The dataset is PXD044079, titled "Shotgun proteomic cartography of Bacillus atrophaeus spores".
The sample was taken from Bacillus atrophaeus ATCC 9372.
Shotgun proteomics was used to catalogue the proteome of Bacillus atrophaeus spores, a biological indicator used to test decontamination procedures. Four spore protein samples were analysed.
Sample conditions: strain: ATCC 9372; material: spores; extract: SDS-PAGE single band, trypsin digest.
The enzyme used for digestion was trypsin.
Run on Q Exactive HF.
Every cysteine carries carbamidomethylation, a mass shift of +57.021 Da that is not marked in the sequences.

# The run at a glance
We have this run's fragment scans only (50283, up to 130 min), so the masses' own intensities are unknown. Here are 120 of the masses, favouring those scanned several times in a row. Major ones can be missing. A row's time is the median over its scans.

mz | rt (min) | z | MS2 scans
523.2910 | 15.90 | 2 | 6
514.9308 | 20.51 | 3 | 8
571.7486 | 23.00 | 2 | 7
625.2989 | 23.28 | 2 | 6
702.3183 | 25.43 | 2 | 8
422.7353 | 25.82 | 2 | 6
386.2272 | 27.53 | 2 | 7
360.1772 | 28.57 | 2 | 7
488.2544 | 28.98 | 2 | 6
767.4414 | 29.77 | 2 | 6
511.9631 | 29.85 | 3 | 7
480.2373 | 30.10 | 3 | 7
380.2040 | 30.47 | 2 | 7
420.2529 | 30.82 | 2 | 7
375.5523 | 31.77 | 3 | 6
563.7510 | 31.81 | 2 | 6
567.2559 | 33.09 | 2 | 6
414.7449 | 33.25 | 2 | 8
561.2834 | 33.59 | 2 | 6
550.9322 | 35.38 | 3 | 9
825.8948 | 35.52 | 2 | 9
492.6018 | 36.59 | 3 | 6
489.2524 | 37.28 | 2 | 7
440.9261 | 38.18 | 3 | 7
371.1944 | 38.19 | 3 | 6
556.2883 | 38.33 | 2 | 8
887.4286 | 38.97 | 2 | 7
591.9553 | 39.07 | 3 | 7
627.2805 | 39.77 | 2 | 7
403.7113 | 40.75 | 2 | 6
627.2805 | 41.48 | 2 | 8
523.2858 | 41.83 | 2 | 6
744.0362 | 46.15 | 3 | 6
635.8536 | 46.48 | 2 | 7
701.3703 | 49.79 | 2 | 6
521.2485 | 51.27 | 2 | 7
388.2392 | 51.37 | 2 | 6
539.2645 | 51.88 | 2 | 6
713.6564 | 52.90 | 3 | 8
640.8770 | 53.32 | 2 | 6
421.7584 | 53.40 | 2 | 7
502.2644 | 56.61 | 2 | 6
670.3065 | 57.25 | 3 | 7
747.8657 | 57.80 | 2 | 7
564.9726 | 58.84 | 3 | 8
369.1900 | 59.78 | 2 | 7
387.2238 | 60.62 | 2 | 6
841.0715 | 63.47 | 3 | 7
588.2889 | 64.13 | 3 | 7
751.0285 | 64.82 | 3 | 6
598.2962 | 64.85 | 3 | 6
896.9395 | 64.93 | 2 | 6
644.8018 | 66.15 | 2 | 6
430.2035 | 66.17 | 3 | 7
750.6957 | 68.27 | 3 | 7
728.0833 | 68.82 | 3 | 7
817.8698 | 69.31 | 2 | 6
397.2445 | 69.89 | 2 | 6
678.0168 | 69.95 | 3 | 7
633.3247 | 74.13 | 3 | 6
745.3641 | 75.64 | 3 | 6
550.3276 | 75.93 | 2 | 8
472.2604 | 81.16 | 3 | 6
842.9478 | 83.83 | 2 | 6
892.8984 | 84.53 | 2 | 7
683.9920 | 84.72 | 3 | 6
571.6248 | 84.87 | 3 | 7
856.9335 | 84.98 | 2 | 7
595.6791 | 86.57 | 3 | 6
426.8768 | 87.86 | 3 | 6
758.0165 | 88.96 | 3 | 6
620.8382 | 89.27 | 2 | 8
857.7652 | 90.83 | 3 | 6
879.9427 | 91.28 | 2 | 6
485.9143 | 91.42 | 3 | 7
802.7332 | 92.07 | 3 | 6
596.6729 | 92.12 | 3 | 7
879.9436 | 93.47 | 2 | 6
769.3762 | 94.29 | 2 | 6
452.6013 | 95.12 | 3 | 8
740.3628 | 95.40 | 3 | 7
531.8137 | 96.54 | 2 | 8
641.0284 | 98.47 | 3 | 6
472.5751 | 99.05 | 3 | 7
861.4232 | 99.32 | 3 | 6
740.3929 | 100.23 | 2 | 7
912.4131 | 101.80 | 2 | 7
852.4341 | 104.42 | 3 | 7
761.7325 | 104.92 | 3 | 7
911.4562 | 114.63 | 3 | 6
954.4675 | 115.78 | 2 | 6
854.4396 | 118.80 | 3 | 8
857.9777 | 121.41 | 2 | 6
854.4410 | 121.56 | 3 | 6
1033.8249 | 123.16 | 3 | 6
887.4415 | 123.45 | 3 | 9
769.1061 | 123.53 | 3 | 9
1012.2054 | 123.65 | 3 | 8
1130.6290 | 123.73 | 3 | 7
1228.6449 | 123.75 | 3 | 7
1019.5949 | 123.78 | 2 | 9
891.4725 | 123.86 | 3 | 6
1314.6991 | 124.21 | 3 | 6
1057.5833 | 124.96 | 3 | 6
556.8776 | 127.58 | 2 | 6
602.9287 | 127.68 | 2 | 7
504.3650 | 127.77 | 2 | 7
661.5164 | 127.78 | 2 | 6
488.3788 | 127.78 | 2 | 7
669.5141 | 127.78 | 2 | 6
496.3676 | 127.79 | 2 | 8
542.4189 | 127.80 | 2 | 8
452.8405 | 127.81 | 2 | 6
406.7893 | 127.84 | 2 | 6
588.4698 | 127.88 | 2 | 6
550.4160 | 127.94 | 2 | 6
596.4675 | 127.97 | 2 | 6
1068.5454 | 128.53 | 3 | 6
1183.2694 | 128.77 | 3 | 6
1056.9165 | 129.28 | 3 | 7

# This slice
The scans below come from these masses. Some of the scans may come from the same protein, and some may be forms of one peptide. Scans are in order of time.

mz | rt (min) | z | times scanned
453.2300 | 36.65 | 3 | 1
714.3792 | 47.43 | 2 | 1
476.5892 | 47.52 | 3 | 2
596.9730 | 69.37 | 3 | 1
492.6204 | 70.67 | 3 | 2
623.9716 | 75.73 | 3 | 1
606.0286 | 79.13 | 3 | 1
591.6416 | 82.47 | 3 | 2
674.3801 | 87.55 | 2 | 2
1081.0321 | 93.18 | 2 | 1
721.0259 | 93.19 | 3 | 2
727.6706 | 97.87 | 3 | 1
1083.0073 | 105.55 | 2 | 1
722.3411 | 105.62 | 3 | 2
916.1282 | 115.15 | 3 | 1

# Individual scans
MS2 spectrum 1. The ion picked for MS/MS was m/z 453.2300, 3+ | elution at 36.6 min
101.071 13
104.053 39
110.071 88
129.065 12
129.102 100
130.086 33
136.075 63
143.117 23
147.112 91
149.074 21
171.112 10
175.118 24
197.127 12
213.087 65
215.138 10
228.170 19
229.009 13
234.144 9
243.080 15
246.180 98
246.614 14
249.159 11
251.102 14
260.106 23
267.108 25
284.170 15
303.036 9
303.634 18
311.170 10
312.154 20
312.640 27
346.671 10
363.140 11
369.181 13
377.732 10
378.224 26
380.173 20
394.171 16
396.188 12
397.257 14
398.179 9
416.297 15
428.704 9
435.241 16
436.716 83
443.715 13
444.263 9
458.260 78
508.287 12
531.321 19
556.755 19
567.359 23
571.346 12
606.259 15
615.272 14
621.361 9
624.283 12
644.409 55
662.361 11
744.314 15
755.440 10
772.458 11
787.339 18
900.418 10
Shortlist:
- HENKDYLPDVK - firm
Assigned peaks: immonium H (110.071), y1-H2O (129.102), y1-NH3 (130.086), immonium Y (136.075), y1 (147.112), int PD (213.087), y2-H2O (228.170), y2 (246.180), b4-NH3(2+) (246.614), b2 (267.108), b5-H2O(2+) (303.634), int PDV (312.154), b5(2+) (312.640), b3-H2O (363.140), b6(2+) (394.171), y4 (458.260), b9(2+) (556.755), y5 (571.346), b5-H2O (606.259), b6 (787.339), b7 (900.418)

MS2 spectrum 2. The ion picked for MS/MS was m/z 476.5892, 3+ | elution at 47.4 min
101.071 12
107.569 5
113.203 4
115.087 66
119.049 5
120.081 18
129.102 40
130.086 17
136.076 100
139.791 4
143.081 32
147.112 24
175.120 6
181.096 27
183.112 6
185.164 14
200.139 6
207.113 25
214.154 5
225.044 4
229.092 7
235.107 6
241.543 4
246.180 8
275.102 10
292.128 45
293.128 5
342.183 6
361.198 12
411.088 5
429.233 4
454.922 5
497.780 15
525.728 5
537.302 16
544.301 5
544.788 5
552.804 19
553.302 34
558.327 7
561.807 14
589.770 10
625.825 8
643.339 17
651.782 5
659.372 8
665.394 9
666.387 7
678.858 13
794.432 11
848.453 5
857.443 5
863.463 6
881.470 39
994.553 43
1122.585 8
Shortlist:
- AAYQLSEKYQVK - firm
Assigned peaks: immonium Q (101.071), a2 (115.087), y1-H2O (129.102), y1-NH3 (130.086), immonium Y (136.076), b2 (143.081), y1 (147.112), int AY-CO (207.113), int AY (235.107), y2 (246.180), int YQ (292.128), y8(2+) (497.780), y4 (537.302), y9-H2O(2+) (552.804), y9-NH3(2+) (553.302), y9(2+) (561.807), y10(2+) (643.339), y5 (665.394), y11(2+) (678.858), y6 (794.432), y7-H2O (863.463), y7 (881.470), y8 (994.553)

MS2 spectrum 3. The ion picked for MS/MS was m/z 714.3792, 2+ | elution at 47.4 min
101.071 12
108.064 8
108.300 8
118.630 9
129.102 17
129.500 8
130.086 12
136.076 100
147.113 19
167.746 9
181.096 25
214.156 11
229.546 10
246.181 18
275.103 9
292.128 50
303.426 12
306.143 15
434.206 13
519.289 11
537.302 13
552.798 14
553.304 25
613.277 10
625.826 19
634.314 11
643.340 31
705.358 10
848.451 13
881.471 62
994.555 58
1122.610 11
Same neutral mass as scan 2, at another charge and at about the same time. Shared peaks include scan 2's y1, y2, y4, y7, y8 and y10(2+).
Shortlist:
- AAYQLSEKYQVK - firm
Assigned peaks: immonium Q (101.071), y1-H2O (129.102), y1-NH3 (130.086), immonium Y (136.076), y1 (147.113), y2 (246.181), int YQ (292.128), b3 (306.143), b4 (434.206), y4-H2O (519.289), y4 (537.302), y9-H2O(2+) (552.798), y9-NH3(2+) (553.304), b6 (634.314), y10(2+) (643.340), y7 (881.471), y8 (994.555), y9 (1122.610)

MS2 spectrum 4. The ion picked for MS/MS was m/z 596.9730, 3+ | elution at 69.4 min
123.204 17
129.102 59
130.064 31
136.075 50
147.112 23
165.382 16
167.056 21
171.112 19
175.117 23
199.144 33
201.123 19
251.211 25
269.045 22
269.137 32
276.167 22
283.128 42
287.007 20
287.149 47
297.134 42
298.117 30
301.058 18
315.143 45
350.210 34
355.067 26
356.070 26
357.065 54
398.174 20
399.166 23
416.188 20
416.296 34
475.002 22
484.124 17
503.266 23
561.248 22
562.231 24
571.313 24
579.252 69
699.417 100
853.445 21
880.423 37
Shortlist:
- ISEIM[Oxidation]EEELPADIRK - good
Assigned peaks: y1-H2O (129.102), y1 (147.112), b2 (201.123), y6(2+) (350.210), y3 (416.296), y6 (699.417)

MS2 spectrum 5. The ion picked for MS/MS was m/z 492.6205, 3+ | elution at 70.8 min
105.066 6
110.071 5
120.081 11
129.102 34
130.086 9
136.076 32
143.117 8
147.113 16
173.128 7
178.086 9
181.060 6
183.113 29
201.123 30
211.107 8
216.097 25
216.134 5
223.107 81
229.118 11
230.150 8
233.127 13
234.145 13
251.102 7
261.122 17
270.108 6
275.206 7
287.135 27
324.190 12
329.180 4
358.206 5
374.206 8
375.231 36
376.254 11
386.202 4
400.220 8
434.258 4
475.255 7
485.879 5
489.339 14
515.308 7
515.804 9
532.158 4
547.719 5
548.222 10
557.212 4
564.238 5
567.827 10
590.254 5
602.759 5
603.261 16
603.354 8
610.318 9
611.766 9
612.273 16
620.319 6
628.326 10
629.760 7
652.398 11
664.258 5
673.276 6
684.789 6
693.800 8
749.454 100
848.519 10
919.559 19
Shortlist:
- EVLSQAVPYITKK - firm
Assigned peaks: y1-H2O (129.102), y1-NH3 (130.086), immonium Y (136.076), y1 (147.113), a2 (201.123), b2-H2O (211.107), int SQ (216.097), b2 (229.118), int TK (230.150), int PY-CO (233.127), int PY (261.122), y2 (275.206), int SQA (287.135), b3-H2O (324.190), int LSQ (329.180), int PYI (374.206), y6(2+) (375.231), y3 (376.254), int SQAV (386.202), int LSQA (400.220), int PYIT (475.255), y4 (489.339), y9-H2O(2+) (515.308), y9-NH3(2+) (515.804), y10(2+) (567.827), b6-H2O (610.318), b6 (628.326), y5 (652.398), y6 (749.454), y7 (848.519), y8 (919.559)

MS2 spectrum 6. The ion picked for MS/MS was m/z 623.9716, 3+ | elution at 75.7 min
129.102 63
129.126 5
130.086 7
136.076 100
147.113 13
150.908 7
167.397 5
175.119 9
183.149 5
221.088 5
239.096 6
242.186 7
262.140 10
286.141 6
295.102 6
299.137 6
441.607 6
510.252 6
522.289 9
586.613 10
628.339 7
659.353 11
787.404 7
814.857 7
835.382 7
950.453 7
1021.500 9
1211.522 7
Shortlist:
- LKEEGYEAYQHLFDK - firm
Assigned peaks: y1-H2O (129.102), y1-NH3 (130.086), immonium Y (136.076), y1 (147.113), b2 (242.186), y2 (262.140), y4 (522.289), y5 (659.353), y6 (787.404), y13(2+) (814.857), y8 (1021.500)

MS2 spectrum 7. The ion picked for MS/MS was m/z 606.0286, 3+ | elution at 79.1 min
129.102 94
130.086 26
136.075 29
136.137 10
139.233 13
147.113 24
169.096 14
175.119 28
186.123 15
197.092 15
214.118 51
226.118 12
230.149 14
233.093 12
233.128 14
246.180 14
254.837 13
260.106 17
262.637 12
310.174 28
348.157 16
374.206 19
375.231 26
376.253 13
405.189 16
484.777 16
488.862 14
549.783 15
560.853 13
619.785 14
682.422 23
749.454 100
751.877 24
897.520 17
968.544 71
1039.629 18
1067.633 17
Against scan 5, the neutral mass is about 340.22 Da heavier. Recurring here: scan 5's y1, y3, y6 and y6(2+). Moved by the same mass: scan 5's b6 to 968.544 (b9 here).
Shortlist:
- AIREVLSQAVPYITKK - good
Assigned peaks: y1-H2O (129.102), y1-NH3 (130.086), immonium Y (136.075), y1 (147.113), int TK (230.149), int PYI (374.206), y6(2+) (375.231), y3 (376.253), b9(2+) (484.777), b6 (682.422), y6 (749.454), b8 (897.520), b9 (968.544), a10 (1039.629), b10 (1067.633)

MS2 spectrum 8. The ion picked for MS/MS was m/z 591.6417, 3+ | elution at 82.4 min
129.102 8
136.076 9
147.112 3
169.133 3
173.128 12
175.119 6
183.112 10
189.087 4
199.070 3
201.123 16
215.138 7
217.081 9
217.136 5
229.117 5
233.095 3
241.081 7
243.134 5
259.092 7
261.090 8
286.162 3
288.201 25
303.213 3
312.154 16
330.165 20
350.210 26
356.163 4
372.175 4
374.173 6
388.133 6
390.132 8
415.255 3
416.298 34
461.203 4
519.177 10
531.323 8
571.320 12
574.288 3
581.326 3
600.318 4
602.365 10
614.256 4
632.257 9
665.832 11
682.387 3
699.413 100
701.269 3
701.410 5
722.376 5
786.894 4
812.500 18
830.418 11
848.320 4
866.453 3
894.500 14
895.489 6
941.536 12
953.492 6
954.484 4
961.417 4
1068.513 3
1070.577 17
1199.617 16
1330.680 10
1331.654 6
Against scan 4, this peptide measures about 15.99 Da lighter. Recurring here: that scan's b2, y1, y3, y6 and y6(2+).
Shortlist:
- ISEIMEEELPADIRK - firm
Assigned peaks: y1-H2O (129.102), y1 (147.112), a2 (173.128), b2-H2O (183.112), int SE-CO (189.087), int SE-H2O (199.070), b2 (201.123), int EI-CO (215.138), int SE (217.081), int DI (229.117), int ME-CO (233.095), int EE-H2O (241.081), int EI (243.134), int EE (259.092), int ME (261.090), y2 (303.213), b3-H2O (312.154), b3 (330.165), y6(2+) (350.210), int EIM-H2O (356.163), int EEL (372.175), int EIM (374.173), int EEE (388.133), int MEE (390.132), y3 (416.298), int SEIM (461.203), int MEEE (519.177), y4 (531.323), b5 (574.288), y10(2+) (600.318), y5 (602.365), y11(2+) (665.832), y6-NH3 (682.387), y6 (699.413), y12(2+) (722.376), y13(2+) (786.894), y7 (812.500), y14(2+) (830.418), y8 (941.536), b8 (961.417), y9 (1070.577), y10 (1199.617), y11 (1330.680)

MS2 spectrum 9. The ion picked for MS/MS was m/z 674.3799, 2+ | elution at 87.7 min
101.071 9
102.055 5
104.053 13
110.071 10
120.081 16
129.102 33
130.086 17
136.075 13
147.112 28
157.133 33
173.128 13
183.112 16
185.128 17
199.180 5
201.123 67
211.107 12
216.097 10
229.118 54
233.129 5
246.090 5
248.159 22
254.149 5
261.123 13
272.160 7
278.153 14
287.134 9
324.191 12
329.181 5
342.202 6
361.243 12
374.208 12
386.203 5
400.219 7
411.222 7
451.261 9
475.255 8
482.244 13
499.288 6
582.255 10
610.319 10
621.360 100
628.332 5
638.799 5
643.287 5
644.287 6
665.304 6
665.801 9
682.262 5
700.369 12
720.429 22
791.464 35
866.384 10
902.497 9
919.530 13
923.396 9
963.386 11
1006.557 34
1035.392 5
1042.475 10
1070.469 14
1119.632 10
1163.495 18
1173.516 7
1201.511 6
Compared with scan 5, the neutral mass is about 128.09 Da lighter. Recurring here: that scan's b2, b6 and y1. Moved by the same mass: scan 5's y3 to 248.159 (y2 here), y4 to 361.243 (y3 here), y6 to 621.360 (y5 here), y7 to 720.429 (y6 here), y8 to 791.464 (y7 here).
Shortlist:
- EVLSQAVPYITK - firm
Assigned peaks: immonium Q (101.071), a1 (102.055), y1-H2O (129.102), y1-NH3 (130.086), immonium Y (136.075), y1 (147.112), a2 (201.123), b2-H2O (211.107), int SQ (216.097), b2 (229.118), int PY-CO (233.129), y2 (248.159), int PY (261.123), int SQA (287.134), b3-H2O (324.191), int LSQ (329.181), b3 (342.202), y3 (361.243), int PYI (374.208), int SQAV (386.203), int LSQA (400.219), b4-H2O (411.222), y8-H2O(2+) (451.261), int PYIT (475.255), b6-H2O (610.319), y5 (621.360), b6 (628.332), y6 (720.429), y7 (791.464), y8-NH3 (902.497), y8 (919.530), y9 (1006.557), y10 (1119.632)

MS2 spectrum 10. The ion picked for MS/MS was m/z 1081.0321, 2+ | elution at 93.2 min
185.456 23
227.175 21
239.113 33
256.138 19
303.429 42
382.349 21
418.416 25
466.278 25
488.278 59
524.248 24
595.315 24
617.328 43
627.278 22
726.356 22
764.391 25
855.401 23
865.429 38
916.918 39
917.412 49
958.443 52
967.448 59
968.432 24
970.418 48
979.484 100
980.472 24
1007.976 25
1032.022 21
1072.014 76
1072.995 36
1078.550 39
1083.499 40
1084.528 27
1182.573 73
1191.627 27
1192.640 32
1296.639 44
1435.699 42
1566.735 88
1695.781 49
Shortlist:
- VKTHEMEDLVNTFENQVK - firm
Assigned peaks: int TH (239.113), b4 (466.278), y4 (488.278), b5 (595.315), y5 (617.328), b6 (726.356), y6 (764.391), b7 (855.401), y7 (865.429), y15(2+) (916.918), y15(2+) M+1 (917.412), b16(2+) (958.443), y16(2+) (967.448), b8 (970.418), y8 (979.484), b17(2+) (1007.976), precursor-H2O(2+) (1072.014), y9 (1078.550), b9 (1083.499), b10 (1182.573), y10 (1191.627), y10 M+1 (1192.640), b11 (1296.639), y12 (1435.699), y13 (1566.735), y14 (1695.781)

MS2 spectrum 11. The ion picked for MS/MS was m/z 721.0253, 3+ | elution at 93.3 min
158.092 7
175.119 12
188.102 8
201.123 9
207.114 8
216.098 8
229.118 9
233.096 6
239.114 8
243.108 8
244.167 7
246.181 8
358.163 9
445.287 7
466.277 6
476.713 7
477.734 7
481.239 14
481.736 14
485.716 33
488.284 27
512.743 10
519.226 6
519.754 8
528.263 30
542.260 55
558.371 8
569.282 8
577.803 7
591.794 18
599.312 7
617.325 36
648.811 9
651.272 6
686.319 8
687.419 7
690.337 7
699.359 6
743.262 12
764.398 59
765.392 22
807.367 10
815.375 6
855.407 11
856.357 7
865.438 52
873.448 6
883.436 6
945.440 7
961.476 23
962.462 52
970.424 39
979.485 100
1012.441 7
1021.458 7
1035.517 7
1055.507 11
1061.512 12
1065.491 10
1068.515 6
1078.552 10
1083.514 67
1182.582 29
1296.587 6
Same neutral mass as scan 10, at another charge and at about the same time. The peaks in common include scan 10's b9, b10, y4, y5, y6, y7, y8 and y9.
Shortlist:
- VKTHEMEDLVNTFENQVK - firm
Assigned peaks: int NT-CO (188.102), int DL-CO (201.123), int NT (216.098), int DL (229.118), int TH (239.114), int NQ (243.108), y2 (246.181), int EDL (358.163), b4 (466.277), b8-H2O(2+) (476.713), y8-H2O(2+) (481.239), y8-NH3(2+) (481.736), b8(2+) (485.716), y4 (488.284), b9(2+) (542.260), b10(2+) (591.794), y5-H2O (599.312), y5 (617.325), b11(2+) (648.811), b12-H2O(2+) (690.337), y6 (764.398), b7 (855.407), y7 (865.438), y8-H2O (961.476), y8-NH3 (962.462), b8 (970.424), y8 (979.485), b9-H2O (1065.491), y9 (1078.552), b9 (1083.514), b10 (1182.582)

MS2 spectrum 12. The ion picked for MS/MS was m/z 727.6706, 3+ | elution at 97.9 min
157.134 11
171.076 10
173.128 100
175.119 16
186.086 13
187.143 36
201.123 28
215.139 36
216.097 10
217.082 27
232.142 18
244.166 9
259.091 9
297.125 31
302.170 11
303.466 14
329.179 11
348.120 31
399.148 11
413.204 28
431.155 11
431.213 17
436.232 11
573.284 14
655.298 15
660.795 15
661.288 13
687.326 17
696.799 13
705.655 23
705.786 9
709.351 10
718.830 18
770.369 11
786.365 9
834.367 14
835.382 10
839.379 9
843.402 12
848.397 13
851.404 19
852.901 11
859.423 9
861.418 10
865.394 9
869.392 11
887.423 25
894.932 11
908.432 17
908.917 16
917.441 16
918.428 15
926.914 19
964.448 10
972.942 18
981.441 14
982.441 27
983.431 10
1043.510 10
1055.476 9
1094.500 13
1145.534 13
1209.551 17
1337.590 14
Shortlist:
- SIQSAEEVQDLFM[Oxidation]NHNFR - firm
Assigned peaks: a2 (173.128), y1 (175.119), b2 (201.123), b3 (329.179), y3 (436.232), y4 (573.284), y10-NH3(2+) (660.795), y5 (687.326), y11(2+) (718.830), y6-CH4SO (770.369), y6 (834.367), y13-NH3(2+) (839.379), y15(2+) (926.914), y7 (981.441), y16-NH3(2+) (982.441), y8 (1094.500), y9 (1209.551), y10 (1337.590)

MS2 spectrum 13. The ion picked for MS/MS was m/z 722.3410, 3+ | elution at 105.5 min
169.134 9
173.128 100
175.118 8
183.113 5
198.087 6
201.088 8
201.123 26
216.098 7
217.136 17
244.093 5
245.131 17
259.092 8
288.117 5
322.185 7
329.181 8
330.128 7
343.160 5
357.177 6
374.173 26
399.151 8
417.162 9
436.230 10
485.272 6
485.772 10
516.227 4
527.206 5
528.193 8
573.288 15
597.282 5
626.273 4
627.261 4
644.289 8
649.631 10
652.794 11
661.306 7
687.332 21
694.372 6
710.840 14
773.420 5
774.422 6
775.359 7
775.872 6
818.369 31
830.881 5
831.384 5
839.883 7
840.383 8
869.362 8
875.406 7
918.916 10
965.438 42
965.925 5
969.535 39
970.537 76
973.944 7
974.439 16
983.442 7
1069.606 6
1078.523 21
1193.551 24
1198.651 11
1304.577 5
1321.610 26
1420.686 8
Against scan 12, the neutral mass is about 15.99 Da lighter. The peaks in common include that scan's b2, b3, y1, y3, y4 and y5. Shifted by that mass: scan 12's y6 to 818.369, y7 to 965.438, y8 to 1078.523, y9 to 1193.551, y10 to 1321.610.
Shortlist:
- SIQSAEEVQDLFMNHNFR - firm
Assigned peaks: a2 (173.128), y1 (175.118), b2-H2O (183.113), int QS-H2O (198.087), int AE (201.088), b2 (201.123), int QS (216.098), int QD (244.093), int EE (259.092), int SAE (288.117), y2 (322.185), b3 (329.181), int AEE (330.128), int VQD (343.160), int EVQ (357.177), int SAEE (417.162), y3 (436.230), y4 (573.288), y9(2+) (597.282), y10-NH3(2+) (652.794), y10(2+) (661.306), y5 (687.332), y11(2+) (710.840), y12(2+) (775.359), y6 (818.369), y13-H2O(2+) (830.881), y13-H2O(2+) M+1 (831.384), y13(2+) (839.883), y13(2+) M+1 (840.383), y14(2+) (875.406), y15(2+) (918.916), y7 (965.438), y16-H2O(2+) (973.944), y16-NH3(2+) (974.439), y8 (1078.523), y9 (1193.551), y10-NH3 (1304.577), y10 (1321.610), y11 (1420.686)

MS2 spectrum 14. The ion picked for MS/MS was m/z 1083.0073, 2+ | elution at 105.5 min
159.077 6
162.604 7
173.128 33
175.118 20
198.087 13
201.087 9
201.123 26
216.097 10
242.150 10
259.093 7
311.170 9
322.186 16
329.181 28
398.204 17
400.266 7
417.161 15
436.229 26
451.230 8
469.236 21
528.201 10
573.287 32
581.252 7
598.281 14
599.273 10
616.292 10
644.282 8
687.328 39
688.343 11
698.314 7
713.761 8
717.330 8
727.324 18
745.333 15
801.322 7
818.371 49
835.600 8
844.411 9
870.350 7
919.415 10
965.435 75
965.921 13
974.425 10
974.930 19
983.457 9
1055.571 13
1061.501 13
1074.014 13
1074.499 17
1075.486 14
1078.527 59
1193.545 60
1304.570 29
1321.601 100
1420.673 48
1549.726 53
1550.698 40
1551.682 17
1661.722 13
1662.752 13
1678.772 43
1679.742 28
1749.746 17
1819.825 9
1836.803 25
The same neutral mass as scan 13, in a different charge state and at about the same time. Shared peaks include scan 13's y4, y5, y6, y7, y8, y9, y10 and y11.
Shortlist:
- SIQSAEEVQDLFMNHNFR - firm
Assigned peaks: int SA (159.077), a2 (173.128), y1 (175.118), int QS-H2O (198.087), int AE (201.087), b2 (201.123), int QS (216.097), int IQ (242.150), int EE (259.093), b3-H2O (311.170), y2 (322.186), b3 (329.181), b4-H2O (398.204), int SAEE (417.161), y3 (436.229), b5-H2O (469.236), y4 (573.287), b6-H2O (598.281), b6 (616.292), y5 (687.328), b7-H2O (727.324), b7 (745.333), y6 (818.371), b8 (844.411), y7 (965.435), y16-NH3(2+) (974.425), y16-NH3(2+) M+1 (974.930), y8-NH3 (1061.501), precursor-NH3(2+) (1074.499), y8 (1078.527), y9 (1193.545), y10-NH3 (1304.570), y10 (1321.601), y11 (1420.673), y12 (1549.726), y13-NH3 (1661.722), y13 (1678.772)

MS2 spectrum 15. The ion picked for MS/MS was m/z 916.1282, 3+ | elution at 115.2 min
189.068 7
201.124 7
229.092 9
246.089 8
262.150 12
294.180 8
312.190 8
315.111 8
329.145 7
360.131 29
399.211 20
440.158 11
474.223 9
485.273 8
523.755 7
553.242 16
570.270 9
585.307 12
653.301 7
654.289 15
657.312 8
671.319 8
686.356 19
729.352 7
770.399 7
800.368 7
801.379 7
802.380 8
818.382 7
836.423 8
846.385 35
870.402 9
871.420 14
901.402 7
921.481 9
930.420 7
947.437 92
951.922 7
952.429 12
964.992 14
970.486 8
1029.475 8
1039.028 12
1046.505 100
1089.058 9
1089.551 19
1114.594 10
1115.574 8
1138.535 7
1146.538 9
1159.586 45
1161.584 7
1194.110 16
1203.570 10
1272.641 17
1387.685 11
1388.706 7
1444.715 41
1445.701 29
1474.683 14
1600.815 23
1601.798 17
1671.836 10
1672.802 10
Shortlist:
- MGGNPLTFSGLAGVGDLIVTCTSVHSR - firm
Assigned peaks: b2 (189.068), int VT (201.124), int GGN (229.092), b3 (246.089), y2 (262.150), int PLT-H2O (294.180), int PLT (312.190), int GVGD (329.145), b4 (360.131), y3 (399.211), b5-NH3 (440.158), y8(2+) (474.223), y9(2+) (523.755), b6-NH3 (553.242), b6 (570.270), y5 (585.307), b7-H2O (653.301), b7-NH3 (654.289), b7 (671.319), y6 (686.356), b8-H2O (800.368), b8 (818.382), y16(2+) (836.423), y7 (846.385), y18(2+) (921.481), y8-NH3 (930.420), y8 (947.437), y19(2+) (964.992), y9-NH3 (1029.475), y9 (1046.505), y21(2+) (1089.058), y21(2+) M+1 (1089.551), y10 (1159.586), y23(2+) (1194.110), b13 (1203.570), y12 (1387.685), y13 (1444.715), b16 (1474.683), y15 (1600.815), y16 (1671.836)

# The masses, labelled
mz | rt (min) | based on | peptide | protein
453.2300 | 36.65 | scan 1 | HENKDYLPDVK | gpsA
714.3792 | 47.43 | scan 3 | AAYQLSEKYQVK | gpsA
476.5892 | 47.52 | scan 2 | AAYQLSEKYQVK | gpsA
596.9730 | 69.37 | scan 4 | ISEIM[Oxidation]EEELPADIRK | gpsA
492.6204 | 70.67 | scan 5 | EVLSQAVPYITKK | gpsA
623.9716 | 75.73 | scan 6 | LKEEGYEAYQHLFDK | msrB
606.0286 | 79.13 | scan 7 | AIREVLSQAVPYITKK | gpsA
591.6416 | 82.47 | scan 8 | ISEIMEEELPADIRK | gpsA
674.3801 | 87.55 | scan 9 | EVLSQAVPYITK | gpsA
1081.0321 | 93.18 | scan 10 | VKTHEMEDLVNTFENQVK | gpsA
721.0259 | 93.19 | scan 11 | VKTHEMEDLVNTFENQVK | gpsA
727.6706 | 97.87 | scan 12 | SIQSAEEVQDLFM[Oxidation]NHNFR | gpsA
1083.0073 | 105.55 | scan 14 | SIQSAEEVQDLFMNHNFR | gpsA
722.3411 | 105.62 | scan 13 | SIQSAEEVQDLFMNHNFR | gpsA
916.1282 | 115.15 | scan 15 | MGGNPLTFSGLAGVGDLIVTCTSVHSR | gpsA

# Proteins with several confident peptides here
- Scans 1, 2, 3, 4, 5, 7, 8, 9, 10, 11, 12, 13, 14 and 15: 9 peptides of Glycerol-3-phosphate dehydrogenase [NAD(P)+] (gpsA, A0ABM5LY45). These scans cover residues 44-54, 83-98, 116-130, 158-175, 230-256, 289-300 and 328-345 of its 345 residues.